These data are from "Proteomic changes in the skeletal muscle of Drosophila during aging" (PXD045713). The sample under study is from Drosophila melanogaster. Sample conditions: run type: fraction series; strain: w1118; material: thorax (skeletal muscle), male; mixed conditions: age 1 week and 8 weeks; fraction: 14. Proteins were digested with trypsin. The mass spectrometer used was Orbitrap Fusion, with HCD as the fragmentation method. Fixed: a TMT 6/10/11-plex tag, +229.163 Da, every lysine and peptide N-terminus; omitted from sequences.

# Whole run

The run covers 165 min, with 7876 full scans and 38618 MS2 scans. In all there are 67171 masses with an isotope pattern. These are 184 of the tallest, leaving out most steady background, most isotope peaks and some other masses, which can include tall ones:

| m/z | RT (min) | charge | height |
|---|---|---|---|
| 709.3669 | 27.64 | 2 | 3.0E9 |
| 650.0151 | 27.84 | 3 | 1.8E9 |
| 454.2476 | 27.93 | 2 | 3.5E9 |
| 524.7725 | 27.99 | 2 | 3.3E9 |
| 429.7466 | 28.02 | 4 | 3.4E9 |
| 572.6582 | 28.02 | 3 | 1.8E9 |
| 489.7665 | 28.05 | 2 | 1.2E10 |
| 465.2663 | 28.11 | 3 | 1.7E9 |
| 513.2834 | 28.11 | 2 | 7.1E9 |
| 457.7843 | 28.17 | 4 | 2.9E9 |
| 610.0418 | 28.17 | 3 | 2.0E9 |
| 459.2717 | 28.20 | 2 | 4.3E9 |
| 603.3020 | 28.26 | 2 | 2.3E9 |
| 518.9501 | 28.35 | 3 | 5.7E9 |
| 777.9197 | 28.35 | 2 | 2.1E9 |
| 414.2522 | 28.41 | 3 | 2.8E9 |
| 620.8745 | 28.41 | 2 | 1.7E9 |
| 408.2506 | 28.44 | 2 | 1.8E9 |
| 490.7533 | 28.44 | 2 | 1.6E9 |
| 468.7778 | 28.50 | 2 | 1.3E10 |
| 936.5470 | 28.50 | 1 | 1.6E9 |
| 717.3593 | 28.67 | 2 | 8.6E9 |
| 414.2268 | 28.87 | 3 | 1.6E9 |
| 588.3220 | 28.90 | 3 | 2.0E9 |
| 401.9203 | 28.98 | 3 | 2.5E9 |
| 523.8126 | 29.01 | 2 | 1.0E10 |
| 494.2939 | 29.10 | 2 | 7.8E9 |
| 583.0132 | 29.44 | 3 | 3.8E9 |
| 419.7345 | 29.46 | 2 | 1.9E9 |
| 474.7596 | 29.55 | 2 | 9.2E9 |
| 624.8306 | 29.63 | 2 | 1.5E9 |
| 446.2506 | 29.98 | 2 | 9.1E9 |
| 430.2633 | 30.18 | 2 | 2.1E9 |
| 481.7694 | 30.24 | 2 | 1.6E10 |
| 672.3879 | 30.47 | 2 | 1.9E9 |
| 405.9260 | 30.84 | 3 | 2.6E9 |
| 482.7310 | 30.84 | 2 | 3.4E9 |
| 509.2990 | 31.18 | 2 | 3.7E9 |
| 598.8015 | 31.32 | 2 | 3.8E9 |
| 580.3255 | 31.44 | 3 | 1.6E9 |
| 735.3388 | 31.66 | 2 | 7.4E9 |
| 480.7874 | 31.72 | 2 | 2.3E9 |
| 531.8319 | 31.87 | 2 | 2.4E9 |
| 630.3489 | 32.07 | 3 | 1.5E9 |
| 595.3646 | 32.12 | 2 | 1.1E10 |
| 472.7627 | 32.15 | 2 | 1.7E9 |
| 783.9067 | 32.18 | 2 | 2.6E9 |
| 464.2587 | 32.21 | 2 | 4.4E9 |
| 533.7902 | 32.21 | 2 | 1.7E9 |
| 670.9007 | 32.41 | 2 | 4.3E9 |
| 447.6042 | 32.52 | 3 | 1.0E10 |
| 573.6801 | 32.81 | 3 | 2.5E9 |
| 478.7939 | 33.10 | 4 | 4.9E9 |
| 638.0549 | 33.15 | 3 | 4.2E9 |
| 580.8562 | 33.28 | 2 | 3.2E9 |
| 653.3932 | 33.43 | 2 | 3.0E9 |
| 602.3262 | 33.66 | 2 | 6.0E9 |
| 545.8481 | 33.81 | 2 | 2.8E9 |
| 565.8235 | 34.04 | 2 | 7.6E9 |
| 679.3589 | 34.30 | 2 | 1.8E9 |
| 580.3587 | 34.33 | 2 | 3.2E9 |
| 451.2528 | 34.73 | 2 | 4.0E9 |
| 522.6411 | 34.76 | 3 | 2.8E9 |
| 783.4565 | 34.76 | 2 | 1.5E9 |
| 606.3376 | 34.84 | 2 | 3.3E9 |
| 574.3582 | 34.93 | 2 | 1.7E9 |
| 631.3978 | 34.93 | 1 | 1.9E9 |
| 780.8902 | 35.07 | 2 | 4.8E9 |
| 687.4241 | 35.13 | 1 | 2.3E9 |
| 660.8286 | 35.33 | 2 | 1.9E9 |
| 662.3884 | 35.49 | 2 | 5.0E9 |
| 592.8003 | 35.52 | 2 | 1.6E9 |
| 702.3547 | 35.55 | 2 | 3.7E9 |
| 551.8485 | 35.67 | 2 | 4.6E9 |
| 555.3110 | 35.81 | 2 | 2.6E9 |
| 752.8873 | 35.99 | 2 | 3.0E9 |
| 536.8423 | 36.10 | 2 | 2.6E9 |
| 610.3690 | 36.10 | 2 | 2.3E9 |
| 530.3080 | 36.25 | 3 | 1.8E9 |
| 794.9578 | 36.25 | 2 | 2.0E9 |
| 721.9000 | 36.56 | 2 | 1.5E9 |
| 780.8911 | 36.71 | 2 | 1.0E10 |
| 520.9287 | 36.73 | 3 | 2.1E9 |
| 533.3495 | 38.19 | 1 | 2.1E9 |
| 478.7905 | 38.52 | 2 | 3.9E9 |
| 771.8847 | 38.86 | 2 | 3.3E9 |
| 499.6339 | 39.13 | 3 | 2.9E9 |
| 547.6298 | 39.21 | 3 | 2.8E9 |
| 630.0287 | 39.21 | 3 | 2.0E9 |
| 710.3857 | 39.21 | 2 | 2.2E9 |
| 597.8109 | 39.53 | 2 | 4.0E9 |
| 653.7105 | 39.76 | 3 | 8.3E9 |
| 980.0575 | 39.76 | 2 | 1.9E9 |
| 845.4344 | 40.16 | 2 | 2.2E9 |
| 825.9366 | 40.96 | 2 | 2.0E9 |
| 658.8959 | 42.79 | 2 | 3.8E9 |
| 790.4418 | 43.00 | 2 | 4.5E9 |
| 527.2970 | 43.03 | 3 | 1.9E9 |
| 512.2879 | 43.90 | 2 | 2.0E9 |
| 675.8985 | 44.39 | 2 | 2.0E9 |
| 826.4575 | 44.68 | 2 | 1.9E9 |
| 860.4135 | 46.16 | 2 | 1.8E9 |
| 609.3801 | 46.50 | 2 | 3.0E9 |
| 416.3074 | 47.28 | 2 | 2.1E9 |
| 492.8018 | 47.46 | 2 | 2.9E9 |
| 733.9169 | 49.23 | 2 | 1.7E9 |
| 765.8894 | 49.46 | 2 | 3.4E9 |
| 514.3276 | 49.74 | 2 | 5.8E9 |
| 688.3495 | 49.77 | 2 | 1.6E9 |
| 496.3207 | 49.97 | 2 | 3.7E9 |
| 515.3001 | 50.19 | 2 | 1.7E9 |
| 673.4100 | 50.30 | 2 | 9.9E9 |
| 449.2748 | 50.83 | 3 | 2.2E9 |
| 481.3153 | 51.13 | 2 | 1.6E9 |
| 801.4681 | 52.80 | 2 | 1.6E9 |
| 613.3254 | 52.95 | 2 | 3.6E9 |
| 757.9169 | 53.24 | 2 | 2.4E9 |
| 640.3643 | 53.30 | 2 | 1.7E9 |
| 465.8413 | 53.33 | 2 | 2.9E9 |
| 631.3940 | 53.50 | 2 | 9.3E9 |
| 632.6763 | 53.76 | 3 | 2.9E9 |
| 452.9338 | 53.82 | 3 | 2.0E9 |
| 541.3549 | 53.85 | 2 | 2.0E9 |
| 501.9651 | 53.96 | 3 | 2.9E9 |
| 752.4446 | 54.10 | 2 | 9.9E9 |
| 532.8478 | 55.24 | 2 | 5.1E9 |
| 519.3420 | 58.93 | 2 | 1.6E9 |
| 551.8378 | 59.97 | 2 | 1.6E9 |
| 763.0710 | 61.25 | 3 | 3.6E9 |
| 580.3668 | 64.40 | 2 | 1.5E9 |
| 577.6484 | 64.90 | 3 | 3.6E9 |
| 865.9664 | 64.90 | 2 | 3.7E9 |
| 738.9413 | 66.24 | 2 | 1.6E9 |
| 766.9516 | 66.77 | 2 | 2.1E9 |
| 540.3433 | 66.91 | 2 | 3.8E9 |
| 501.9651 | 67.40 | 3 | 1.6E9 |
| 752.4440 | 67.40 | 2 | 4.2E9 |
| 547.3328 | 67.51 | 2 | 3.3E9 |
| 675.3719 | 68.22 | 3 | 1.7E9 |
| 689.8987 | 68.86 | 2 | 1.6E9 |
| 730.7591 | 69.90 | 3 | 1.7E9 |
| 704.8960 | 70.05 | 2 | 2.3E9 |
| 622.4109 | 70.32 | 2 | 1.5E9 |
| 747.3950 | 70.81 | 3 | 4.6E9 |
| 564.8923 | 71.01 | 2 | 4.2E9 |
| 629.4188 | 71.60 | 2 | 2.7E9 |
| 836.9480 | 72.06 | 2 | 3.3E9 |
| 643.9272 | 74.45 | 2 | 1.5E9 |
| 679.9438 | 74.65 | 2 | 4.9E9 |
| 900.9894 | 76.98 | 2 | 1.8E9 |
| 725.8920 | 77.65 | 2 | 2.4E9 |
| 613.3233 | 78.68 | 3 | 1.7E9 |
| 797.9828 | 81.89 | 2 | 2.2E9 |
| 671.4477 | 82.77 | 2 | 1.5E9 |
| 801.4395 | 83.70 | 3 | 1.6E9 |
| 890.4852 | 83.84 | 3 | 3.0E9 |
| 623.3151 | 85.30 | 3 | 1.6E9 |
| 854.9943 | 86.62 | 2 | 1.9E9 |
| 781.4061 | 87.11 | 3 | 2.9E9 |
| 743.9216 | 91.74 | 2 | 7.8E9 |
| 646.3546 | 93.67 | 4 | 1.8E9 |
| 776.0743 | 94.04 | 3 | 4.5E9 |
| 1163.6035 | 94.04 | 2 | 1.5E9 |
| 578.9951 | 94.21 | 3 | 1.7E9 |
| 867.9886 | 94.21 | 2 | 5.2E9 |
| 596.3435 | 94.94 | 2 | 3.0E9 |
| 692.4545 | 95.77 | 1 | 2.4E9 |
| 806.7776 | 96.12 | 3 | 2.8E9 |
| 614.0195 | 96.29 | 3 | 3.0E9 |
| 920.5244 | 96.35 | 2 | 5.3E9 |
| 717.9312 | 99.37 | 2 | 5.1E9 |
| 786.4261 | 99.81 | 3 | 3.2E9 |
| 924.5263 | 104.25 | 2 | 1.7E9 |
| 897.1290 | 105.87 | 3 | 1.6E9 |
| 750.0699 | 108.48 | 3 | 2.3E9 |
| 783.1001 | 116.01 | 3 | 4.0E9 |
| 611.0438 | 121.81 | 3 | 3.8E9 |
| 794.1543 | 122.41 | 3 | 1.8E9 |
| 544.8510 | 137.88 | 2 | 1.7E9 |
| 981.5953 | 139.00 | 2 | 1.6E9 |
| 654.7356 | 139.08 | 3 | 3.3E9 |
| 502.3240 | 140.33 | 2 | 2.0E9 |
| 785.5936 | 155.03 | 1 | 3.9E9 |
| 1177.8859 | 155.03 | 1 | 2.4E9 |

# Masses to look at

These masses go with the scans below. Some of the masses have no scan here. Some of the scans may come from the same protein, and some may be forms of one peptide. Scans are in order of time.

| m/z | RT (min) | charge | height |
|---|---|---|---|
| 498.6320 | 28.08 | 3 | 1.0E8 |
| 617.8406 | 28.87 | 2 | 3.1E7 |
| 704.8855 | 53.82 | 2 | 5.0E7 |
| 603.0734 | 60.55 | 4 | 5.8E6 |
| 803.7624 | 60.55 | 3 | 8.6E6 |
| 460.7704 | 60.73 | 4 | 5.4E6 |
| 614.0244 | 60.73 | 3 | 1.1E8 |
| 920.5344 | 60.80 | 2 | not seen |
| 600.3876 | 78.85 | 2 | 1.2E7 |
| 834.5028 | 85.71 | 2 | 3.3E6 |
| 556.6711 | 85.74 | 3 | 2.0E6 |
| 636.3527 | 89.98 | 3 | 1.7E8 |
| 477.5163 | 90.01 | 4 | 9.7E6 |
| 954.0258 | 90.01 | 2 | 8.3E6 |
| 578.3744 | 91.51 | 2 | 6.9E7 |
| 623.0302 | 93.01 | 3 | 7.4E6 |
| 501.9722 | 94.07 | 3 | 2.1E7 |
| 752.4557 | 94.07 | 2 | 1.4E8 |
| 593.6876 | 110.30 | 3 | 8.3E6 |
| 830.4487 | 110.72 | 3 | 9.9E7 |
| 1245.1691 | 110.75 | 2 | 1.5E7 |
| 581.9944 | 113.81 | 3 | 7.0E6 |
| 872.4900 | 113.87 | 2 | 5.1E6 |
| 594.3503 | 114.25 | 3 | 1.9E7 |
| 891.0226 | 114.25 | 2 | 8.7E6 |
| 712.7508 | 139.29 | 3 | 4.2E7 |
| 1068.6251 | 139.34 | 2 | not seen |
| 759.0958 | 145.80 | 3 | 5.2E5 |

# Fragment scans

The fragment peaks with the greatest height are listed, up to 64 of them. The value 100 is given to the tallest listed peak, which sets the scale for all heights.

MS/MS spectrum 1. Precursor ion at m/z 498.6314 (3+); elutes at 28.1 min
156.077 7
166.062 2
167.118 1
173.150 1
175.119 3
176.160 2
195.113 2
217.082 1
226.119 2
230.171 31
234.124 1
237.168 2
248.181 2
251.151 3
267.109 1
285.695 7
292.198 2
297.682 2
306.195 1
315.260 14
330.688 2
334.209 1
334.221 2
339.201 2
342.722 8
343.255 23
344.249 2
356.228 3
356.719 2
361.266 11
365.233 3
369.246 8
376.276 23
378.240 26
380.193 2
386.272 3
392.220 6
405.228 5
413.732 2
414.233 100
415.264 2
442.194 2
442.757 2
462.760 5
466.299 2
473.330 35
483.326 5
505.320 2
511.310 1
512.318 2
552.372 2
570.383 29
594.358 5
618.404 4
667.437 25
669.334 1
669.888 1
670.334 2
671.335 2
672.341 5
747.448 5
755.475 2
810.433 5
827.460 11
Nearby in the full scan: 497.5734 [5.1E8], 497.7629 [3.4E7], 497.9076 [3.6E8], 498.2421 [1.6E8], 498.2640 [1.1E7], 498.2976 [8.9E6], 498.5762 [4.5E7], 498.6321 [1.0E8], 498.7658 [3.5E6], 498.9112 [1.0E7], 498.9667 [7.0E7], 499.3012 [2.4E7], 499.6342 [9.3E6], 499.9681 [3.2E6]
Top candidate: RPQTDPPPK (99%)
Protein: MIP22305p (PR72, Q9I7J1)
Fragment annotation: 376.276 y1, 473.330 y2, 237.168 y2(2+), 570.383 y3, 285.695 y3(2+), 667.437 y4, 334.221 y4(2+), 386.272 b1, 483.326 b2, 306.195 b3(2+), 356.719 b4(2+), 827.460 b5, 414.233 b5(2+), 462.760 b6(2+), 552.372 y3-18, 466.299 b2-17, 594.358 b3-17, 297.682 b3-17(2+), 810.433 b5-17, 405.228 b5-18(2+), 747.448 precursor(2+), 167.118 internal PP-28, 195.113 internal PP, 217.082 internal TD, 226.119 internal PQ, 442.194 internal PQTD, 230.171 cleaved tag

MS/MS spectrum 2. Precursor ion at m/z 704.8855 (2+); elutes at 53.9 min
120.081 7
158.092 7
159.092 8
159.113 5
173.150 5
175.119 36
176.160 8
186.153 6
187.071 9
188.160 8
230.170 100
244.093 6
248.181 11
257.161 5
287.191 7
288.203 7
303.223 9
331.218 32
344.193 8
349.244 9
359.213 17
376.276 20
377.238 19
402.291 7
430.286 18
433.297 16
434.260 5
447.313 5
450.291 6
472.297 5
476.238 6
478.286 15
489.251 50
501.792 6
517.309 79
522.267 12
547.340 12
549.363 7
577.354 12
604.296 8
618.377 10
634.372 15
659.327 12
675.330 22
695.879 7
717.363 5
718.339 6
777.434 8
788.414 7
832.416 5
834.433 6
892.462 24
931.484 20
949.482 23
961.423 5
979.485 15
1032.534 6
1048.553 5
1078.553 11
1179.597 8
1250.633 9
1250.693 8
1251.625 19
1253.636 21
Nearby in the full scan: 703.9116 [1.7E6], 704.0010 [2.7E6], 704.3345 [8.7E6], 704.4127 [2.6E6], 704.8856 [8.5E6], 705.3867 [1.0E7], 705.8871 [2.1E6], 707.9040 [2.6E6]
Top candidate: TVFEADGVSVR (99%)
Protein: DUF753 domain-containing protein (Dmel\CG13492, Q8MLU9)
Fragment annotation: 175.119 y1, 517.309 y5, 832.416 y8, 979.485 y9, 1078.553 y10, 331.218 b1, 430.286 b2, 577.354 b3, 777.434 b5, 892.462 b6, 949.482 b7, 1048.553 b8, 158.092 y1-17, 257.161 y2-17, 344.193 y3-17, 303.223 a1, 402.291 a2, 549.363 a3, 695.879 precursor-18(2+), 244.093 internal ADG, 120.081 immonium F, 230.170 cleaved tag

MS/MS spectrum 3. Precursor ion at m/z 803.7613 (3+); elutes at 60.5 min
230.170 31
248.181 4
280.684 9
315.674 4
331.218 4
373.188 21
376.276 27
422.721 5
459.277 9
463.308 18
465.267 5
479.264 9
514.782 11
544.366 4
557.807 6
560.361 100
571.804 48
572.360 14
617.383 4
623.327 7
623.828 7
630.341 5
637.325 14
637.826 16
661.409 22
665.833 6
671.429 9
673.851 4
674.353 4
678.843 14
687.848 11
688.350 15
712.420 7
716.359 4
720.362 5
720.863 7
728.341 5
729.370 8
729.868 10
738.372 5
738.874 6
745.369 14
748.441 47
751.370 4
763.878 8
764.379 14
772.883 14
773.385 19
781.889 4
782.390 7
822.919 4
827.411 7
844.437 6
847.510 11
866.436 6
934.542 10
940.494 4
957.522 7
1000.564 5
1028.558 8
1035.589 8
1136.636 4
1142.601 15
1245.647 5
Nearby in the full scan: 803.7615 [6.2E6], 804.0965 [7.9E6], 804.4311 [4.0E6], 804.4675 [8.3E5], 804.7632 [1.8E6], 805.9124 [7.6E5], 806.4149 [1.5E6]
Top candidate: ERDDVLANMTTSVSTPSK (99%)
Protein: Kinesin-like protein (Klp31E, Q9NGN7)
Fragment annotation: 376.276 y1, 463.308 y2, 560.361 y3, 280.684 y3(2+), 661.409 y4, 748.441 y5, 847.510 y6, 934.542 y7, 1035.589 y8, 1136.636 y9, 630.341 b3, 315.674 b3(2+), 745.369 b4, 373.188 b4(2+), 844.437 b5, 422.721 b5(2+), 957.522 b6, 479.264 b6(2+), 1028.558 b7, 514.782 b7(2+), 1142.601 b8, 571.804 b8(2+), 637.325 b9(2+), 687.848 b10(2+), 738.372 b11(2+), 781.889 b12(2+), 728.341 b4-17, 827.411 b5-17, 940.494 b6-17, 678.843 b10-18(2+), 729.370 b11-18(2+), 772.883 b12-18(2+), 331.218 a1, 1000.564 a7, 230.170 cleaved tag, 637.826 b9(2+) iso1, 688.350 b10(2+) iso1, 729.868 b11-18(2+) iso1, 738.874 b11(2+) iso1, 773.385 b12-18(2+) iso1, 782.390 b12(2+) iso1

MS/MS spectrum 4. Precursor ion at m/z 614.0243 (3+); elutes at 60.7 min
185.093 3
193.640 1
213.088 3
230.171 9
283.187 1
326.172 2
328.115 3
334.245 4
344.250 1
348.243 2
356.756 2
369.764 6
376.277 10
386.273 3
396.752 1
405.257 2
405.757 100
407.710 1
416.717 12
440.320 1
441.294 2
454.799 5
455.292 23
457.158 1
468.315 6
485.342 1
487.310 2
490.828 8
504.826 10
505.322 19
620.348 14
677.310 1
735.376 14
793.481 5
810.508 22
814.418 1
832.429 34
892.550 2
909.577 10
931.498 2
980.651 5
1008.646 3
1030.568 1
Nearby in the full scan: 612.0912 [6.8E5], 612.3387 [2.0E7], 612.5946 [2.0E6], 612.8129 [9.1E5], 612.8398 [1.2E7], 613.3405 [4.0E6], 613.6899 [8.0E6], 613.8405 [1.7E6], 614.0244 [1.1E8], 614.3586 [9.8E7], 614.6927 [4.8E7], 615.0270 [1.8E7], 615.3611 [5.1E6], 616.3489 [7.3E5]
Top candidate: RVPLDVVPDDEK (99%)
Protein: 1-Acylglycerol-3-phosphate O-acyltransferase 4, isoform A (Agpat4, Q9VV49)
Fragment annotation: 376.277 y1, 505.322 y2, 620.348 y3, 735.376 y4, 832.429 y5, 416.717 y5(2+), 931.498 y6, 1030.568 y7, 386.273 b1, 193.640 b1(2+), 485.342 b2, 348.243 b4(2+), 810.508 b5, 405.757 b5(2+), 909.577 b6, 455.292 b6(2+), 1008.646 b7, 504.826 b7(2+), 487.310 y2-18, 814.418 y5-18, 407.710 y5-18(2+), 468.315 b2-17, 283.187 b3-17(2+), 793.481 b5-17, 396.752 b5-18(2+), 892.550 b6-17, 980.651 a7, 185.093 internal PD-28, 213.088 internal PD, 326.172 internal PLD, 328.115 internal PDD, 457.158 internal PDDE, 230.171 cleaved tag

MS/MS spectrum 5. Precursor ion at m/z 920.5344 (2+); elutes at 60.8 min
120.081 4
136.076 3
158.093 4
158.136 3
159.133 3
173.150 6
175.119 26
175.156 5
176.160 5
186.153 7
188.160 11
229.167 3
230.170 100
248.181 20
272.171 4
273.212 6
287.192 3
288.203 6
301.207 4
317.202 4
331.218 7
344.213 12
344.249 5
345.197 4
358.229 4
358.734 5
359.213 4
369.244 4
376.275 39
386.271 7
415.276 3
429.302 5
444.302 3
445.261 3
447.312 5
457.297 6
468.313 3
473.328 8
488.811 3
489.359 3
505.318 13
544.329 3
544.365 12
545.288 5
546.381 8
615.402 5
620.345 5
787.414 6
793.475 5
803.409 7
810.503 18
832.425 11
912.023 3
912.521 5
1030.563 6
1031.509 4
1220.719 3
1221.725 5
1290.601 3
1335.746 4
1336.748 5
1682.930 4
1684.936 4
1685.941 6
The same neutral mass as scan 4, at another charge and at about the same time. Recurring here: that scan's b1, b5, y1, y2, y3, y5 and y7.
Top candidate: RVPLDVVPDDEK (99%)
Protein: 1-Acylglycerol-3-phosphate O-acyltransferase 4, isoform A (Agpat4, Q9VV49)
Fragment annotation: 376.275 y1, 505.318 y2, 620.345 y3, 832.425 y5, 1030.563 y7, 386.271 b1, 810.503 b5, 1220.719 b9, 1335.746 b10, 468.313 b2-17, 793.475 b5-17, 912.023 precursor-17(2+), 230.170 cleaved tag, 912.521 precursor-17(2+) iso1, 1336.748 b10 iso1

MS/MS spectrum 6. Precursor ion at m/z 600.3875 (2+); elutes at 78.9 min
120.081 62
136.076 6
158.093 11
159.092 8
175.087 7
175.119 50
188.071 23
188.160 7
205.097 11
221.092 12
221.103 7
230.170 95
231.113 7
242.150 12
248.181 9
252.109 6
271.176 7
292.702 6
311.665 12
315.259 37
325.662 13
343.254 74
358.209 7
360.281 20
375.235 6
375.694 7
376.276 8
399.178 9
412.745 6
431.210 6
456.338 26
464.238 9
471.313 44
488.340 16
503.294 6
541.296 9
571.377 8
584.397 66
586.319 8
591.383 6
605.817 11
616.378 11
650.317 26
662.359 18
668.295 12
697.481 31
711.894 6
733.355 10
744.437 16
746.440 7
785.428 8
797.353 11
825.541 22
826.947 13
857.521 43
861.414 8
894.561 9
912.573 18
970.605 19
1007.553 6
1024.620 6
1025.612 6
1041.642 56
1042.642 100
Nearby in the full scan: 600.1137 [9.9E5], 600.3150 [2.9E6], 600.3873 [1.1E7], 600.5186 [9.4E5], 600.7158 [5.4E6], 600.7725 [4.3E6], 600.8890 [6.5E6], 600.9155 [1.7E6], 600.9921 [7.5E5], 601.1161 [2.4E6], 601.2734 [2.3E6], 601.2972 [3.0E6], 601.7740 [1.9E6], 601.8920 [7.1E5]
Top candidate: LLQIQSLR (99%)
Protein: RE59232p (CG7477, Q9VEG8)
Fragment annotation: 175.119 y1, 375.235 y3, 503.294 y4, 616.378 y5, 744.437 y6, 857.521 y7, 343.254 b1, 456.338 b2, 584.397 b3, 697.481 b4, 825.541 b5, 912.573 b6, 158.093 y1-17, 271.176 y2-17, 358.209 y3-17, 894.561 b6-18, 315.259 a1, 591.383 precursor-18(2+), 230.170 cleaved tag

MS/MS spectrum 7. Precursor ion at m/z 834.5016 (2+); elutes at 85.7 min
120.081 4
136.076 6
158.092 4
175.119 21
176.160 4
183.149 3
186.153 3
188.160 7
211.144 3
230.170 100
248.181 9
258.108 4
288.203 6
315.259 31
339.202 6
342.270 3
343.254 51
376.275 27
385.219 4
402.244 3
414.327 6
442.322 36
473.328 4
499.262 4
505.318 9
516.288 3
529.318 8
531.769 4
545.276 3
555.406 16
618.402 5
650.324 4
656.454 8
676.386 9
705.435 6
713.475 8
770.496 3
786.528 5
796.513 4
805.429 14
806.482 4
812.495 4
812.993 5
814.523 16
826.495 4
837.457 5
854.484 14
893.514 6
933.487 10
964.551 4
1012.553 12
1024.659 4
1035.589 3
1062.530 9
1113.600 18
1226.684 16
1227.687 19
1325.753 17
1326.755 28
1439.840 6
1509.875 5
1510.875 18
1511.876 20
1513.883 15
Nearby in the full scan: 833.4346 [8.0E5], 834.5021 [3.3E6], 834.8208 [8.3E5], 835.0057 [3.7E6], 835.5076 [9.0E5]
Top candidate: IVLTGTPLQNNLR (99%)
Protein: Transcriptional regulator ATRX homolog (XNP, Q9GQN5)
Fragment annotation: 175.119 y1, 288.203 y2, 402.244 y3, 516.288 y4, 854.484 y7, 1012.553 y9, 1113.600 y10, 1226.684 y11, 1325.753 y12, 343.254 b1, 442.322 b2, 555.406 b3, 656.454 b4, 713.475 b5, 814.523 b6, 1024.659 b8, 158.092 y1-17, 385.219 y3-17, 499.262 y4-17, 837.457 y7-17, 796.513 b6-18, 315.259 a1, 414.327 a2, 786.528 a6, 183.149 internal PL-28, 211.144 internal PL, 339.202 internal PLQ, 230.170 cleaved tag, 1227.687 y11 iso1, 1326.755 y12 iso1

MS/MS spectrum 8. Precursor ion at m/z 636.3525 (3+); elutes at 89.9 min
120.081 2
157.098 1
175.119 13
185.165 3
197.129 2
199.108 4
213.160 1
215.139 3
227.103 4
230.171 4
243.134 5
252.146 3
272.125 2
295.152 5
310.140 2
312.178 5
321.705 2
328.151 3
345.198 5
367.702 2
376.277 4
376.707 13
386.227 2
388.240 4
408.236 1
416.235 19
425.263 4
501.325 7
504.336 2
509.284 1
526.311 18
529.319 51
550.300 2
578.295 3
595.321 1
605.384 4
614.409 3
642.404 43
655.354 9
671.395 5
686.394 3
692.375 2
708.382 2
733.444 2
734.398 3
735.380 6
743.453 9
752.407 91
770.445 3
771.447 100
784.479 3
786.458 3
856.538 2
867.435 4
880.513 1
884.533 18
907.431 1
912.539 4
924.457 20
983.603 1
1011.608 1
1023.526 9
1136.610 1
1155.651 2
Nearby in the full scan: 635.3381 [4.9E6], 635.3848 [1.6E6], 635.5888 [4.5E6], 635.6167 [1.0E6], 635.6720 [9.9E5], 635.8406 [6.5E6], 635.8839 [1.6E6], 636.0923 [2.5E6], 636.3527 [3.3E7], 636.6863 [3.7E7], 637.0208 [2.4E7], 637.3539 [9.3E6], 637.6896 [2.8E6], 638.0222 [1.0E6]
Top candidate: DAILEIVGDPETLHR (99%)
Protein: Drosophila dodeca-satellite protein 1 (Dp1, Q9U982)
Fragment annotation: 175.119 y1, 312.178 y2, 425.263 y3, 526.311 y4, 655.354 y5, 752.407 y6, 376.707 y6(2+), 867.435 y7, 924.457 y8, 1023.526 y9, 1136.610 y10, 345.198 b1, 416.235 b2, 529.319 b3, 642.404 b4, 771.447 b5, 884.533 b6, 983.603 b7, 1155.651 b9, 295.152 y2-17, 408.236 y3-17, 509.284 y4-17, 734.398 y6-18, 735.380 y6-17, 367.702 y6-18(2+), 907.431 y8-17, 388.240 a2, 501.325 a3, 614.409 a4, 743.453 a5, 856.538 a6, 157.098 internal VG, 185.165 internal IV-28, 197.129 internal TL-18, 199.108 internal PE-28, 213.160 internal IV, 215.139 internal TL, 227.103 internal PE, 243.134 internal LE, 272.125 internal VGD, 310.140 internal PET-18, 328.151 internal PET, 578.295 internal PETLH, 230.171 cleaved tag

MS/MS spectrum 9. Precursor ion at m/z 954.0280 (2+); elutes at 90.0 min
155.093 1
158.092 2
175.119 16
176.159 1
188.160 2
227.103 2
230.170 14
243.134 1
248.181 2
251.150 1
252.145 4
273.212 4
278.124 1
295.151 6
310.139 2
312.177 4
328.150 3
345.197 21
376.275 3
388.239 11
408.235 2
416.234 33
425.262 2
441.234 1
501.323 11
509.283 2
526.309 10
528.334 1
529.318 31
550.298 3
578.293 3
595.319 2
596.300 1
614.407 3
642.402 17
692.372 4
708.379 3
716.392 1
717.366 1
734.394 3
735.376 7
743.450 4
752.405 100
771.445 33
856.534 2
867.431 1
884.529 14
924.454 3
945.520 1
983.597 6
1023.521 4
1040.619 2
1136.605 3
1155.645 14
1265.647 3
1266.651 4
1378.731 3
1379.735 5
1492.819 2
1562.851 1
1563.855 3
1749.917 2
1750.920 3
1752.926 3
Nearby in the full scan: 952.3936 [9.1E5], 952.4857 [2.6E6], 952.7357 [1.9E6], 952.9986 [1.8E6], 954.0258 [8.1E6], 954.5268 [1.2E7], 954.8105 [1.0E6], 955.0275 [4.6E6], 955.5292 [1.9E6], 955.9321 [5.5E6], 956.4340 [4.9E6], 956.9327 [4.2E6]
Same neutral mass as scan 8, in a different charge state and at about the same time. Recurring here: that scan's y2, y3, y4, y6, y7, y8, y9 and y10.
Top candidate: DAILEIVGDPETLHR (99%)
Protein: Drosophila dodeca-satellite protein 1 (Dp1, Q9U982)
Fragment annotation: 175.119 y1, 312.177 y2, 425.262 y3, 526.309 y4, 752.405 y6, 867.431 y7, 924.454 y8, 1023.521 y9, 1136.605 y10, 1265.647 y11, 1378.731 y12, 1562.851 y14, 345.197 b1, 416.234 b2, 529.318 b3, 642.402 b4, 771.445 b5, 884.529 b6, 983.597 b7, 1040.619 b8, 1155.645 b9, 158.092 y1-17, 295.151 y2-17, 408.235 y3-17, 509.283 y4-17, 734.394 y6-18, 735.376 y6-17, 388.239 a2, 501.323 a3, 614.407 a4, 743.450 a5, 856.534 a6, 945.520 precursor-17(2+), 227.103 internal PE, 243.134 internal LE, 251.150 internal LH, 310.139 internal PET-18, 328.150 internal PET, 441.234 internal PETL, 578.293 internal PETLH, 230.170 cleaved tag, 1266.651 y11 iso1, 1379.735 y12 iso1, 1563.855 y14 iso1

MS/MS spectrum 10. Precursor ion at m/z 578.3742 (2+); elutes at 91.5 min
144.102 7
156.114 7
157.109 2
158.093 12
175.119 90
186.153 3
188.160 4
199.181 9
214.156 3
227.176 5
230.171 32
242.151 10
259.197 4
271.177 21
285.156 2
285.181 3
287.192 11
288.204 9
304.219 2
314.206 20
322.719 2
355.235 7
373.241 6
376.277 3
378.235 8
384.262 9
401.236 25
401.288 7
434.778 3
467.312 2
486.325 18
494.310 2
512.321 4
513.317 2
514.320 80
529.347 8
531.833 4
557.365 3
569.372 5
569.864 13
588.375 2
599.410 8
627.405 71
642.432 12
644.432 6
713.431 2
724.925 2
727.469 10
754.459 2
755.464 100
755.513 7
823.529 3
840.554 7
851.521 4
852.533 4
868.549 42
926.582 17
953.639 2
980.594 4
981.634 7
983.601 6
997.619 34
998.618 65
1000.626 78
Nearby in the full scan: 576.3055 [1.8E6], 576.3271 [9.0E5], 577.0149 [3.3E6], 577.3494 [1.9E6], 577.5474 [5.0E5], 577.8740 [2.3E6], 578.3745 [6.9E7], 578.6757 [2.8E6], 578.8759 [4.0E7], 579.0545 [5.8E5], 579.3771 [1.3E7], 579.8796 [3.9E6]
Top candidate: GNLLQLIR (99%)
Protein: Tyrosine 3-monooxygenase (ple, P18459)
Fragment annotation: 175.119 y1, 288.204 y2, 401.288 y3, 529.347 y4, 642.432 y5, 755.513 y6, 287.192 b1, 401.236 b2, 514.320 b3, 627.405 b4, 755.464 b5, 868.549 b6, 981.634 b7, 157.109 y1-18, 158.093 y1-17, 271.177 y2-17, 384.262 y3-17, 512.321 y4-17, 852.533 y7-17, 851.521 b6-17, 259.197 a1, 373.241 a2, 486.325 a3, 599.410 a4, 727.469 a5, 840.554 a6, 953.639 a7, 569.372 precursor-18(2+), 569.864 precursor-17(2+), 199.181 internal LL-28, 214.156 internal LQ-28, 227.176 internal LL, 242.151 internal LQ, 355.235 internal LLQ, 230.171 cleaved tag

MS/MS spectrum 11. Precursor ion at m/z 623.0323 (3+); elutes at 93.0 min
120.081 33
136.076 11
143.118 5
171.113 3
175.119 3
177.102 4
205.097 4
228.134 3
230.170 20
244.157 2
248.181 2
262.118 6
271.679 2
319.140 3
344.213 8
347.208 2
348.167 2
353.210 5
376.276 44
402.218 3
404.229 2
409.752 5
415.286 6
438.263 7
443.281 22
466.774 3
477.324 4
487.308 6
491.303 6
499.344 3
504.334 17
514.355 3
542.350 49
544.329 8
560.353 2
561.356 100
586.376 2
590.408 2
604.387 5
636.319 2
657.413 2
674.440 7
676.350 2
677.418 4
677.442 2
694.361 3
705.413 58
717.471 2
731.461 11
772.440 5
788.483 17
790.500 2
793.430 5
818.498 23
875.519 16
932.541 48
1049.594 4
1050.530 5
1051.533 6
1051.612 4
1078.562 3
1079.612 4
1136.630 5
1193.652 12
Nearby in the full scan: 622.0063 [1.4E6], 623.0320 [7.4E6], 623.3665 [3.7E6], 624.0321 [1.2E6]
Top candidate: NVVYLGGFGGIGQK (99%)
Protein: Fat body protein 2 (Dmel\CG4842, Q9VV47)
Fragment annotation: 376.276 y1, 504.334 y2, 561.356 y3, 674.440 y4, 731.461 y5, 788.483 y6, 1049.594 y9, 344.213 b1, 443.281 b2, 542.350 b3, 705.413 b4, 818.498 b5, 875.519 b6, 932.541 b7, 1079.612 b8, 1136.630 b9, 1193.652 b10, 487.308 y2-17, 244.157 y2-17(2+), 544.329 y3-17, 657.413 y4-17, 415.286 a2, 514.355 a3, 677.418 a4, 790.500 a5, 1051.612 a8, 143.118 internal LG-28, 171.113 internal LG, 177.102 internal GF-28, 205.097 internal GF, 228.134 internal LGG, 262.118 internal GGF, 319.140 internal GGFG, 120.081 immonium F, 136.076 immonium Y, 230.170 cleaved tag

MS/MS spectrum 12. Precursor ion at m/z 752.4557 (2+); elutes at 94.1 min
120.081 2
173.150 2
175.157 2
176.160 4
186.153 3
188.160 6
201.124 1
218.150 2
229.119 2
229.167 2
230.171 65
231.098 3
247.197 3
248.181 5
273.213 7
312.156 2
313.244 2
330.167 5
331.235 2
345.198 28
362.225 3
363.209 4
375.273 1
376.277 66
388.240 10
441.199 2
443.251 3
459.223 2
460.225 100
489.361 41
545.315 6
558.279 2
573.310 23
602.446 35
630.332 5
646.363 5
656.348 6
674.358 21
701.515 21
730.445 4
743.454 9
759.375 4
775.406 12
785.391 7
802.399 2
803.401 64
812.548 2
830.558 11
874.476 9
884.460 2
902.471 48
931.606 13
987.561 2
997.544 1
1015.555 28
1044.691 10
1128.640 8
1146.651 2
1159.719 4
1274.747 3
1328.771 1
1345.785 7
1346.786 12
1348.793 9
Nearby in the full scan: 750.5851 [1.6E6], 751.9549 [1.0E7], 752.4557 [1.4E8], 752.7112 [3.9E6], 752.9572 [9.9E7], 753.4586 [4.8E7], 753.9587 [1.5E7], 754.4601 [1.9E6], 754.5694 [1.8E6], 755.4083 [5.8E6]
Top candidate: DDLTEVLLK (99%)
Protein: RH02475p (Dmel\CG9394, Q9W2L6)
Fragment annotation: 376.277 y1, 489.361 y2, 602.446 y3, 701.515 y4, 830.558 y5, 931.606 y6, 1044.691 y7, 1159.719 y8, 345.198 b1, 460.225 b2, 573.310 b3, 674.358 b4, 803.401 b5, 902.471 b6, 1015.555 b7, 1128.640 b8, 812.548 y5-18, 656.348 b4-18, 785.391 b5-18, 884.460 b6-18, 997.544 b7-18, 545.315 a3, 646.363 a4, 775.406 a5, 874.476 a6, 987.561 a7, 743.454 precursor-18(2+), 201.124 internal DL-28, 229.119 internal DL, 231.098 internal TE, 312.156 internal DLT-18, 330.167 internal DLT, 443.251 internal LTEV, 230.171 cleaved tag

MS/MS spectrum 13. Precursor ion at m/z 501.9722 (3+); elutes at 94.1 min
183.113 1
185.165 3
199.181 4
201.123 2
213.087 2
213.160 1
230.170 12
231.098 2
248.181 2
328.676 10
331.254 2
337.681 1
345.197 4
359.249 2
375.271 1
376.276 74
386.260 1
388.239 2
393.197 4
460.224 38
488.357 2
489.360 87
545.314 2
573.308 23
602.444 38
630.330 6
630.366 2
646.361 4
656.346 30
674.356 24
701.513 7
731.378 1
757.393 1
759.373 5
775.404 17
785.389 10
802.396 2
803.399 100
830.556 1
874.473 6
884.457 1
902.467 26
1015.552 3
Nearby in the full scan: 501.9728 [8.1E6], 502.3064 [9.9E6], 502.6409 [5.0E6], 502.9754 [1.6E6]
Same neutral mass as scan 12, in a different charge state and at about the same time. The peaks in common include scan 12's b5, b6, b7, y1, y2, y3, y4 and y5.
Top candidate: DDLTEVLLK (99%)
Protein: RH02475p (Dmel\CG9394, Q9W2L6)
Fragment annotation: 376.276 y1, 489.360 y2, 602.444 y3, 701.513 y4, 830.556 y5, 345.197 b1, 460.224 b2, 573.308 b3, 674.356 b4, 803.399 b5, 902.467 b6, 1015.552 b7, 359.249 y1-17, 656.346 b4-18, 785.389 b5-18, 884.457 b6-18, 545.314 a3, 646.361 a4, 775.404 a5, 874.473 a6, 185.165 internal VL-28, 213.087 internal TE-18, 213.160 internal VL, 231.098 internal TE, 230.170 cleaved tag

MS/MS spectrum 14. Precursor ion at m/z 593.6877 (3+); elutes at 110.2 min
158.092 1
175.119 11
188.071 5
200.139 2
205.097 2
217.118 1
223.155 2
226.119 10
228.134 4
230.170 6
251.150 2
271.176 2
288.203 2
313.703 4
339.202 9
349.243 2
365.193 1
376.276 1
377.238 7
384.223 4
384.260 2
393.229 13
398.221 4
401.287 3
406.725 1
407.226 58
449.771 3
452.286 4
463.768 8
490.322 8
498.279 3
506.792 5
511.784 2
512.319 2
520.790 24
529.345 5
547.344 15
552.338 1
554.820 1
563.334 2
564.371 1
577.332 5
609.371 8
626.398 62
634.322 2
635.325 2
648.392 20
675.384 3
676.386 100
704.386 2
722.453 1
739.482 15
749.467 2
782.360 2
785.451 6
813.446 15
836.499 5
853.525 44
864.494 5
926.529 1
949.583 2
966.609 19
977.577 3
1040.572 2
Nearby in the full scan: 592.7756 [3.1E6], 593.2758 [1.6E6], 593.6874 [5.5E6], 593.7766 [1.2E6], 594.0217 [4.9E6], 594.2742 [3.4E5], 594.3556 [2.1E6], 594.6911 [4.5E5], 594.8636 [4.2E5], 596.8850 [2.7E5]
Top candidate: FLGEHLNLPQLLR (99%)
Protein: Guanine nucleotide-binding protein-like 1 (Ns4, Q9VIJ9)
Fragment annotation: 175.119 y1, 288.203 y2, 401.287 y3, 529.345 y4, 626.398 y5, 313.703 y5(2+), 739.482 y6, 853.525 y7, 966.609 y8, 552.338 y9(2+), 377.238 b1, 490.322 b2, 547.344 b3, 676.386 b4, 813.446 b5, 407.226 b5(2+), 926.529 b6, 463.768 b6(2+), 1040.572 b7, 520.790 b7(2+), 577.332 b8(2+), 158.092 y1-17, 271.176 y2-17, 384.260 y3-17, 512.319 y4-17, 609.371 y5-17, 722.453 y6-17, 836.499 y7-17, 949.583 y8-17, 398.221 b5-18(2+), 511.784 b7-18(2+), 349.243 a1, 648.392 a4, 785.451 a5, 200.139 internal LN-28, 223.155 internal HL-28, 226.119 internal PQ, 228.134 internal LN, 251.150 internal HL, 339.202 internal LPQ, 365.193 internal HLN, 452.286 internal LPQL, 230.170 cleaved tag

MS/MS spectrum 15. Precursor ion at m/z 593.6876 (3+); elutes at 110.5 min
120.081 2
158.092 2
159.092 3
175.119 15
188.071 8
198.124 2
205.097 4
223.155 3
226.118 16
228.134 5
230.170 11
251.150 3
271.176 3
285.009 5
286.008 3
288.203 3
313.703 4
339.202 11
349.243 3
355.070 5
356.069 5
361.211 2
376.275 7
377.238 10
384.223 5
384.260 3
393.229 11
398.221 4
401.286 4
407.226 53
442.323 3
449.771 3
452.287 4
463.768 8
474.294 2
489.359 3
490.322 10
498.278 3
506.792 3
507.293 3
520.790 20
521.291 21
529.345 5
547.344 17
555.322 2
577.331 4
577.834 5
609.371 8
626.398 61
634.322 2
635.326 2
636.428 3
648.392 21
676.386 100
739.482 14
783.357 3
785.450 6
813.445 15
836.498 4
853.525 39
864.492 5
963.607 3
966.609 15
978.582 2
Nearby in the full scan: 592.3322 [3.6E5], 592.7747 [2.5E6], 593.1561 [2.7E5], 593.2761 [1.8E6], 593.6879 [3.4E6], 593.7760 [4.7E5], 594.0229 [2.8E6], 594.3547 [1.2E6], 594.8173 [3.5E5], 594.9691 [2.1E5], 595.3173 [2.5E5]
Same precursor as scan 14 and at about the same time. Recurring here: that scan's y2, y3, y4, y5, y5(2+), y6, y7 and y8.
Top candidate: FLGEHLNLPQLLR (99%)
Protein: Guanine nucleotide-binding protein-like 1 (Ns4, Q9VIJ9)
Fragment annotation: 175.119 y1, 288.203 y2, 401.286 y3, 529.345 y4, 626.398 y5, 313.703 y5(2+), 739.482 y6, 853.525 y7, 966.609 y8, 377.238 b1, 490.322 b2, 547.344 b3, 676.386 b4, 813.445 b5, 407.226 b5(2+), 463.768 b6(2+), 520.790 b7(2+), 577.331 b8(2+), 158.092 y1-17, 271.176 y2-17, 384.260 y3-17, 609.371 y5-17, 836.498 y7-17, 398.221 b5-18(2+), 349.243 a1, 648.392 a4, 785.450 a5, 198.124 internal PQ-28, 223.155 internal HL-28, 226.118 internal PQ, 228.134 internal LN, 251.150 internal HL, 339.202 internal LPQ, 452.287 internal LPQL, 120.081 immonium F, 230.170 cleaved tag, 521.291 b7(2+) iso1, 577.834 b8(2+) iso1

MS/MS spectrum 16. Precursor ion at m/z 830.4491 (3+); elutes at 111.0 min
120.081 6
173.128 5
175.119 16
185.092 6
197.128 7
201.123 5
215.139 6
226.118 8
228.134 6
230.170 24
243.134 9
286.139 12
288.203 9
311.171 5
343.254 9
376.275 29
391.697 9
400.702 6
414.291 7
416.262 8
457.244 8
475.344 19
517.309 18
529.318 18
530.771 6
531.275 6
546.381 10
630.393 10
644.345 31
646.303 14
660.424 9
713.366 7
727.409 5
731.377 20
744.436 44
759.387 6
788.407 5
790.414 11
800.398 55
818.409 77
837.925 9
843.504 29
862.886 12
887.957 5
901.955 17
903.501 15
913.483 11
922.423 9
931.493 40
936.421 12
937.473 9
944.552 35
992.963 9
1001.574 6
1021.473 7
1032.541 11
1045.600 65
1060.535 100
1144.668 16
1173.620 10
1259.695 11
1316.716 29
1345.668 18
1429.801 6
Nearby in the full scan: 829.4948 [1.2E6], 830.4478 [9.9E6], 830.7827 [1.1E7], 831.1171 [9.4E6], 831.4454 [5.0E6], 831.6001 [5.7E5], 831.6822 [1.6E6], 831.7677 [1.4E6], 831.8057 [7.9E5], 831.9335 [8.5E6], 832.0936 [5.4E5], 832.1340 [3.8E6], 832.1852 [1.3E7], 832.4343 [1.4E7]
Top candidate: LADDSSLEIGDVTTVNLTQLR (99%)
Protein: N-acyl-aliphatic-L-amino acid amidohydrolase (CG6726, Q7JUX5)
Fragment annotation: 175.119 y1, 288.203 y2, 416.262 y3, 517.309 y4, 630.393 y5, 744.436 y6, 843.504 y7, 944.552 y8, 1045.600 y9, 1144.668 y10, 1259.695 y11, 1316.716 y12, 1429.801 y13, 343.254 b1, 414.291 b2, 529.318 b3, 644.345 b4, 731.377 b5, 818.409 b6, 931.493 b7, 1060.535 b8, 1173.620 b9, 1345.668 b11, 727.409 y6-17, 713.366 b5-18, 800.398 b6-18, 913.483 b7-18, 790.414 a6, 903.501 a7, 1032.541 a8, 173.128 internal SL-28, 197.128 internal LT-18, 201.123 internal SL, 215.139 internal LT, 228.134 internal NL, 243.134 internal LE, 286.139 internal IGD, 230.170 cleaved tag

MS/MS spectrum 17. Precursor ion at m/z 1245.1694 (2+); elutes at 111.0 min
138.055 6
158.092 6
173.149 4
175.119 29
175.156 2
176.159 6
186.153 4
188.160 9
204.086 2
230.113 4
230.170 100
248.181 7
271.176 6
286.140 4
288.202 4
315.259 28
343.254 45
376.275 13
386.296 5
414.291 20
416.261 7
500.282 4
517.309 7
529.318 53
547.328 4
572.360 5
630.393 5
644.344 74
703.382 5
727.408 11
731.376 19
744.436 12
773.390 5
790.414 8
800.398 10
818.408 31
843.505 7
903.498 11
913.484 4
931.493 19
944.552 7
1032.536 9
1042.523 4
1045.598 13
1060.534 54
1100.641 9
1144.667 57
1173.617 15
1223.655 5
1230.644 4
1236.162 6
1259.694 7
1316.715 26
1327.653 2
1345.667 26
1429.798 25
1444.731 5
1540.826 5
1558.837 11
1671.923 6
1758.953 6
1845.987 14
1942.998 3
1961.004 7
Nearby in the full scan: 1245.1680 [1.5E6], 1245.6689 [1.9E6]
The same neutral mass as scan 16, in a different charge state and at about the same time. Recurring here: that scan's y6, y7, y8, y9, y10, y11, y12 and y13.
Top candidate: LADDSSLEIGDVTTVNLTQLR (99%)
Protein: N-acyl-aliphatic-L-amino acid amidohydrolase (CG6726, Q7JUX5)
Fragment annotation: 175.119 y1, 288.202 y2, 416.261 y3, 517.309 y4, 630.393 y5, 744.436 y6, 843.505 y7, 944.552 y8, 1045.598 y9, 1144.667 y10, 1259.694 y11, 1316.715 y12, 1429.798 y13, 1558.837 y14, 1671.923 y15, 1758.953 y16, 1845.987 y17, 1961.004 y18, 343.254 b1, 414.291 b2, 529.318 b3, 644.344 b4, 731.376 b5, 818.408 b6, 931.493 b7, 1060.534 b8, 1173.617 b9, 1230.644 b10, 1345.667 b11, 1444.731 b12, 158.092 y1-17, 271.176 y2-17, 500.282 y4-17, 727.408 y6-17, 1540.826 y14-18, 1942.998 y18-18, 800.398 b6-18, 913.484 b7-18, 1042.523 b8-18, 1327.653 b11-18, 315.259 a1, 386.296 a2, 703.382 a5, 790.414 a6, 903.498 a7, 1032.536 a8, 1236.162 precursor-18(2+), 230.113 internal TQ, 286.140 internal IGD, 230.170 cleaved tag

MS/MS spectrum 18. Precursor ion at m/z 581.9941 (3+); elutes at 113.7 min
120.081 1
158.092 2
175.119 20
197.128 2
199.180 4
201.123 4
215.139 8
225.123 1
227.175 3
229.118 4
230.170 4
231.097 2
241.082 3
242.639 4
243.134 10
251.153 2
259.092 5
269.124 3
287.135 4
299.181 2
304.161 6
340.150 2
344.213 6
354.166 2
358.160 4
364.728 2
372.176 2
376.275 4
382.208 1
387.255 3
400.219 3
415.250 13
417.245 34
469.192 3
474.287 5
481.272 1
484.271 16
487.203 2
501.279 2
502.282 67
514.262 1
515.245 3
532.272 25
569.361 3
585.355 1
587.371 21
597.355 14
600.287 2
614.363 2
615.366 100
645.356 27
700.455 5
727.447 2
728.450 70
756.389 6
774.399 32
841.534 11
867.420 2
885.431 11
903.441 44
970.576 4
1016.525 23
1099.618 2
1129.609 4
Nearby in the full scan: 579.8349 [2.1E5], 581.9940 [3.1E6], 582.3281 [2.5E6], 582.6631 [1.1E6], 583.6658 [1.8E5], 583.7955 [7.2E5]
Top candidate: NASILLEELDLER (99%)
Protein: Ankyrin repeat and KH domain-containing protein mask (mask, Q9VCA8)
Fragment annotation: 175.119 y1, 304.161 y2, 417.245 y3, 532.272 y4, 645.356 y5, 774.399 y6, 903.441 y7, 1016.525 y8, 1129.609 y9, 344.213 b1, 415.250 b2, 502.282 b3, 615.366 b4, 728.450 b5, 841.534 b6, 970.576 b7, 1099.618 b8, 158.092 y1-17, 287.135 y2-17, 400.219 y3-17, 514.262 y4-18, 515.245 y4-17, 756.389 y6-18, 885.431 y7-18, 484.271 b3-18, 597.355 b4-18, 387.255 a2, 474.287 a3, 587.371 a4, 700.455 a5, 199.180 internal IL-28, 201.123 internal SI, 215.139 internal LE-28, 225.123 internal LE-18, 227.175 internal IL, 229.118 internal LD, 231.097 internal EE-28, 241.082 internal EE-18, 243.134 internal LE, 259.092 internal EE, 340.150 internal ELD-18, 354.166 internal LEE-18, 358.160 internal ELD, 372.176 internal LEE, 487.203 internal EELD, 230.170 cleaved tag

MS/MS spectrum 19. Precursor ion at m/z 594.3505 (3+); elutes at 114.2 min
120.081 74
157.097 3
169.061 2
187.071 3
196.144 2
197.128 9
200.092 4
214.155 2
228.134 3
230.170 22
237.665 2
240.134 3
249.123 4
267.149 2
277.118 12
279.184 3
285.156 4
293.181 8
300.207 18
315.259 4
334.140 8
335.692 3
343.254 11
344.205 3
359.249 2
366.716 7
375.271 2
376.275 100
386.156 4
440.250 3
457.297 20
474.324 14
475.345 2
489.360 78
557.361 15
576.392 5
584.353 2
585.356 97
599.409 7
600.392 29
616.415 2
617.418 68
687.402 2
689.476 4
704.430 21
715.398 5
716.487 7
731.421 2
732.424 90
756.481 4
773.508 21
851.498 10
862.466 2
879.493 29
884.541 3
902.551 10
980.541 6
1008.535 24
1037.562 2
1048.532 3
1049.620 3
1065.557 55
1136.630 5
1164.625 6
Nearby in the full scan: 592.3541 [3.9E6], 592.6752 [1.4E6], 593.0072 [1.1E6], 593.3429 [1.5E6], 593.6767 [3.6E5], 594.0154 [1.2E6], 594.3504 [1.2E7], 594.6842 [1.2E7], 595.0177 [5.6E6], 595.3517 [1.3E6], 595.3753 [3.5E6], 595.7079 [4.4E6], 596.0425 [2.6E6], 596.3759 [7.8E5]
Top candidate: LNQFFEGVQLK (99%)
Protein: Exocyst complex component 1 (Sec3, Q9VVG4)
Fragment annotation: 376.275 y1, 489.360 y2, 617.418 y3, 716.487 y4, 773.508 y5, 902.551 y6, 1049.620 y7, 343.254 b1, 457.297 b2, 585.356 b3, 732.424 b4, 879.493 b5, 1008.535 b6, 1065.557 b7, 1164.625 b8, 359.249 y1-17, 599.409 y3-18, 600.392 y3-17, 756.481 y5-17, 884.541 y6-18, 715.398 b4-17, 862.466 b5-17, 1048.532 b7-17, 315.259 a1, 557.361 a3, 704.430 a4, 851.498 a5, 980.541 a6, 1037.562 a7, 1136.630 a8, 157.097 internal GV, 169.061 internal EG-18, 187.071 internal EG, 228.134 internal VQ, 249.123 internal FE-28, 277.118 internal FE, 285.156 internal GVQ, 334.140 internal FEG, 120.081 immonium F, 230.170 cleaved tag

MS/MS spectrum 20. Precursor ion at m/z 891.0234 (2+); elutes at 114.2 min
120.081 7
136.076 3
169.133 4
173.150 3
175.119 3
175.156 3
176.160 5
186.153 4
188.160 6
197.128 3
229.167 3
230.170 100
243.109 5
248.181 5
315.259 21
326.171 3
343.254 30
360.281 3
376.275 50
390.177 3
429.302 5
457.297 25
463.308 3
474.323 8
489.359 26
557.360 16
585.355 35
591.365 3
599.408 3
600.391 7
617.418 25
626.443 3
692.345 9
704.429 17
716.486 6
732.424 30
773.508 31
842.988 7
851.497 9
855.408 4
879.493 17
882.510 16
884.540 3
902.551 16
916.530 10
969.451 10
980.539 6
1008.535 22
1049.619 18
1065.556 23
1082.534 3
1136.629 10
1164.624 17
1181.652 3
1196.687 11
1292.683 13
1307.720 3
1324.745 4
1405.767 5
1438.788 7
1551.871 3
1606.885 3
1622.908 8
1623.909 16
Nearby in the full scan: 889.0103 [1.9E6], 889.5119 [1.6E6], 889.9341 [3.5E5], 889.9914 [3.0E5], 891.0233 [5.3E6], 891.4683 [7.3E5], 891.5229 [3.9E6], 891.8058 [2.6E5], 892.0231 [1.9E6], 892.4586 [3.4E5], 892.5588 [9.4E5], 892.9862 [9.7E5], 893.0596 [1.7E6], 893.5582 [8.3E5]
The same neutral mass as scan 19, at another charge and at about the same time. Recurring here: scan 19's b8, y1, y2, y3, y4, y5, y6 and y7.
Top candidate: LNQFFEGVQLK (99%)
Protein: Exocyst complex component 1 (Sec3, Q9VVG4)
Fragment annotation: 376.275 y1, 489.359 y2, 617.418 y3, 716.486 y4, 773.508 y5, 902.551 y6, 1049.619 y7, 1196.687 y8, 1324.745 y9, 1438.788 y10, 343.254 b1, 457.297 b2, 585.355 b3, 732.424 b4, 879.493 b5, 1008.535 b6, 1065.556 b7, 1164.624 b8, 1292.683 b9, 1405.767 b10, 599.408 y3-18, 600.391 y3-17, 884.540 y6-18, 1307.720 y9-17, 315.259 a1, 429.302 a2, 557.360 a3, 704.429 a4, 851.497 a5, 980.539 a6, 1136.629 a8, 882.510 precursor-17(2+), 243.109 internal NQ, 390.177 internal NQF, 120.081 immonium F, 230.170 cleaved tag

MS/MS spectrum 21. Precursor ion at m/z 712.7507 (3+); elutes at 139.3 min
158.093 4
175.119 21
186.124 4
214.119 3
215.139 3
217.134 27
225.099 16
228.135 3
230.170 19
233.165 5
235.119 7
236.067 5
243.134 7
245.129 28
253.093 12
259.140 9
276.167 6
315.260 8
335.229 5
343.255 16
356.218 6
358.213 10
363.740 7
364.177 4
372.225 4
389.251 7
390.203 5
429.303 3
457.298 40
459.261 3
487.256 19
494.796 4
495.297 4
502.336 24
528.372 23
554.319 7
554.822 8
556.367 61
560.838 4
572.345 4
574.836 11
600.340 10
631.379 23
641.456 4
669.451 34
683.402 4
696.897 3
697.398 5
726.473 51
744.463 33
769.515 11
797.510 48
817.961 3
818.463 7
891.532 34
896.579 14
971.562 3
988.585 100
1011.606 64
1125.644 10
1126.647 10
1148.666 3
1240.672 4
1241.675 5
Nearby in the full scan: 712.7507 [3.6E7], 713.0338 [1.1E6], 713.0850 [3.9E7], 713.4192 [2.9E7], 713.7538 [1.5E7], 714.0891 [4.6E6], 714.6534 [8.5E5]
Top candidate: LNVLGAVDHPFIELLTR (99%)
Protein: RH22417p (Dmel\CG11158, Q9I7S2)
Fragment annotation: 175.119 y1, 276.167 y2, 389.251 y3, 502.336 y4, 631.379 y5, 744.463 y6, 891.532 y7, 988.585 y8, 494.796 y8(2+), 1125.644 y9, 1240.672 y10, 343.255 b1, 457.298 b2, 556.367 b3, 669.451 b4, 726.473 b5, 797.510 b6, 896.579 b7, 1011.606 b8, 1148.666 b9, 574.836 b9(2+), 696.897 b11(2+), 817.961 b13(2+), 158.093 y1-17, 259.140 y2-17, 372.225 y3-17, 186.124 y3-18(2+), 971.562 y8-17, 554.319 y9-18(2+), 315.260 a1, 429.303 a2, 528.372 a3, 641.456 a4, 769.515 a6, 214.119 internal NV, 215.139 internal LT, 217.134 internal PF-28, 225.099 internal DH-28, 228.135 internal GAV, 235.119 internal HP, 243.134 internal IE, 245.129 internal PF, 253.093 internal DH, 356.218 internal IEL, 358.213 internal PFI, 390.203 internal FIE, 487.256 internal PFIE, 600.340 internal PFIEL, 230.170 cleaved tag, 495.297 y8(2+) iso1, 554.822 y9-18(2+) iso1, 697.398 b11(2+) iso1, 1126.647 y9 iso1, 1241.675 y10 iso1

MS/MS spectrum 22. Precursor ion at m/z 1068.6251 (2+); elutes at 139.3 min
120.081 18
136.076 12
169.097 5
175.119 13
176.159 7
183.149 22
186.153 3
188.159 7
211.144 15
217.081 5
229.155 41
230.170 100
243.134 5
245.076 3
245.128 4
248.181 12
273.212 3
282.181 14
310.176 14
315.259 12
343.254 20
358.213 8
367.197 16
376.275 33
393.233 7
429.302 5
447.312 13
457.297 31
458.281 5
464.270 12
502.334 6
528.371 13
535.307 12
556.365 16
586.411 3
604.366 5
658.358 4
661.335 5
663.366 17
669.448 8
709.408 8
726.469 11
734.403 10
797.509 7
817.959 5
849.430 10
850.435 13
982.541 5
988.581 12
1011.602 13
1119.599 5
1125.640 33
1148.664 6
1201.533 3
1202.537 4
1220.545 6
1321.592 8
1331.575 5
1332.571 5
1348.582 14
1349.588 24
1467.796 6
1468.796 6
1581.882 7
Same neutral mass as scan 21, in a different charge state and at about the same time. Shared peaks include that scan's b6, b8, b9, b13(2+), y1, y4, y8 and y9.
Top candidate: LNVLGAVDHPFIELLTR (99%)
Protein: RH22417p (Dmel\CG11158, Q9I7S2)
Fragment annotation: 175.119 y1, 502.334 y4, 988.581 y8, 1125.640 y9, 1467.796 y13, 734.403 y13(2+), 343.254 b1, 457.297 b2, 556.365 b3, 669.448 b4, 726.469 b5, 797.509 b6, 1011.602 b8, 1148.664 b9, 817.959 b13(2+), 315.259 a1, 429.302 a2, 528.371 a3, 358.213 internal PFI, 120.081 immonium F, 230.170 cleaved tag, 1468.796 y13 iso1

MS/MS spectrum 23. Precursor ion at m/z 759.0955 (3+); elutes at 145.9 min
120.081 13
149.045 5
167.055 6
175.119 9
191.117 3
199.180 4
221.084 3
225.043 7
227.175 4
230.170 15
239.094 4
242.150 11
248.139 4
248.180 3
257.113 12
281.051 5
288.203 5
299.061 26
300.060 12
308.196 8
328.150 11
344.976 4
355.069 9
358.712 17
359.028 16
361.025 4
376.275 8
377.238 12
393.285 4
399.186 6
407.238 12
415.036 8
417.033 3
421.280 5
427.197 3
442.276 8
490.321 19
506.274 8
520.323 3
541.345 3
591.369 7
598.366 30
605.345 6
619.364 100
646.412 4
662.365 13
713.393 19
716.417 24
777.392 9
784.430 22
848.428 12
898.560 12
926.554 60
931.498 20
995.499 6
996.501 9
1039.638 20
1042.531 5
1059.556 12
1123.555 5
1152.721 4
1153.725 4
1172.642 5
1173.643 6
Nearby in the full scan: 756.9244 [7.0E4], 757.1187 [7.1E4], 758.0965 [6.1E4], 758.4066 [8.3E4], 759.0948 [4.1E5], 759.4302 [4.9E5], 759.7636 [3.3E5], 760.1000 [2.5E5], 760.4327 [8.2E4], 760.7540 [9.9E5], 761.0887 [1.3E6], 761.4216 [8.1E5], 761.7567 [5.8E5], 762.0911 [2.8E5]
Top candidate: FLEPPLILQFADGVAM(ox)LR (99%)
Protein: Aspartate--tRNA ligase, cytoplasmic (AspRS, Q9XYM1)
Fragment annotation: 175.119 y1, 288.203 y2, 506.274 y4, 605.345 y5, 662.365 y6, 777.392 y7, 848.428 y8, 995.499 y9, 1123.555 y10, 377.238 b1, 490.321 b2, 619.364 b3, 716.417 b4, 926.554 b6, 1039.638 b7, 1152.721 b8, 442.276 y4-64, 541.345 y5-64, 598.366 y6-64, 713.393 y7-64, 784.430 y8-64, 931.498 y9-64, 1059.556 y10-64, 1172.642 y11-64, 591.369 a3, 898.560 a6, 199.180 internal LI-28, 227.175 internal LI, 242.150 internal LQ, 308.196 internal PPL, 421.280 internal PPLI, 120.081 immonium F, 230.170 cleaved tag, 1153.725 b8 iso1, 1173.643 y11-64 iso1

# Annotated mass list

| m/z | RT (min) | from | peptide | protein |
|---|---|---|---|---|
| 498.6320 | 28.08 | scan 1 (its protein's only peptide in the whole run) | RPQTDPPPK | PR72 (rests on one peptide) |
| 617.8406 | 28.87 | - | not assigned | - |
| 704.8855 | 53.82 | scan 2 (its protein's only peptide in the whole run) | TVFEADGVSVR | DUF753 domain-containing protein (Q8MLU9) (rests on one peptide) |
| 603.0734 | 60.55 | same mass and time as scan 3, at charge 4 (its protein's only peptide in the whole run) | ERDDVLANMTTSVSTPSK | Klp31E (rests on one peptide) |
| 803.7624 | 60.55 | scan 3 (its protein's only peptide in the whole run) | ERDDVLANMTTSVSTPSK | Klp31E (rests on one peptide) |
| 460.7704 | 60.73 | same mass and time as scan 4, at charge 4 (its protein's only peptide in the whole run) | RVPLDVVPDDEK | Agpat4 (rests on one peptide) |
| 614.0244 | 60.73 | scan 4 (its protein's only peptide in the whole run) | RVPLDVVPDDEK | Agpat4 (rests on one peptide) |
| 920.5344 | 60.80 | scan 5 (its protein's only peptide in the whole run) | RVPLDVVPDDEK | Agpat4 (rests on one peptide) |
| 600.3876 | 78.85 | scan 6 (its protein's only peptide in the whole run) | LLQIQSLR | RE59232p (Q9VEG8) (rests on one peptide) |
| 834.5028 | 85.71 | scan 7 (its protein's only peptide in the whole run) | IVLTGTPLQNNLR | XNP (rests on one peptide) |
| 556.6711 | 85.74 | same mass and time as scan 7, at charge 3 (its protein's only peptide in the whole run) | IVLTGTPLQNNLR | XNP (rests on one peptide) |
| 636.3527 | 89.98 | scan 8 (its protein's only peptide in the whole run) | DAILEIVGDPETLHR | Dp1 (rests on one peptide) |
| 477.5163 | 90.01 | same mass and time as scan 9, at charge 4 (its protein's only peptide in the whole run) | DAILEIVGDPETLHR | Dp1 (rests on one peptide) |
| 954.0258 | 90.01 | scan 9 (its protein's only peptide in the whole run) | DAILEIVGDPETLHR | Dp1 (rests on one peptide) |
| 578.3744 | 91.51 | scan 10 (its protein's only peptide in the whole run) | GNLLQLIR | ple (rests on one peptide) |
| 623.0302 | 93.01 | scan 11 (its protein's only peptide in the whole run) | NVVYLGGFGGIGQK | Fat body protein 2 (Q9VV47) (rests on one peptide) |
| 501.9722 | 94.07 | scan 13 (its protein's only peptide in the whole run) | DDLTEVLLK | RH02475p (Q9W2L6) (rests on one peptide) |
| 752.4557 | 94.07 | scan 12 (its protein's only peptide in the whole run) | DDLTEVLLK | RH02475p (Q9W2L6) (rests on one peptide) |
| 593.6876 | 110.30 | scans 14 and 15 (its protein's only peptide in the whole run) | FLGEHLNLPQLLR | Ns4 (rests on one peptide) |
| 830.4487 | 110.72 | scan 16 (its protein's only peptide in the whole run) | LADDSSLEIGDVTTVNLTQLR | N-acyl-aliphatic-L-amino acid amidohydrolase (Q7JUX5) (rests on one peptide) |
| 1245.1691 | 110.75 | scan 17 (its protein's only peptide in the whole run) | LADDSSLEIGDVTTVNLTQLR | N-acyl-aliphatic-L-amino acid amidohydrolase (Q7JUX5) (rests on one peptide) |
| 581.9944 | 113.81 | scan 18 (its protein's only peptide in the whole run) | NASILLEELDLER | mask (rests on one peptide) |
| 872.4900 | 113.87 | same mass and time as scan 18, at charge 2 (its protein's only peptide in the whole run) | NASILLEELDLER | mask (rests on one peptide) |
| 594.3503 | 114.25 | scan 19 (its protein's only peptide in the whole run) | LNQFFEGVQLK | Sec3 (rests on one peptide) |
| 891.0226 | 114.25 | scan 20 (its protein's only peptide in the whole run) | LNQFFEGVQLK | Sec3 (rests on one peptide) |
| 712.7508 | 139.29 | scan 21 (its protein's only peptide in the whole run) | LNVLGAVDHPFIELLTR | RH22417p (Q9I7S2) (rests on one peptide) |
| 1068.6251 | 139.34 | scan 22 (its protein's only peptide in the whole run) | LNVLGAVDHPFIELLTR | RH22417p (Q9I7S2) (rests on one peptide) |
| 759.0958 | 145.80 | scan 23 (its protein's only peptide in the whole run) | FLEPPLILQFADGVAM(ox)LR | AspRS (rests on one peptide) |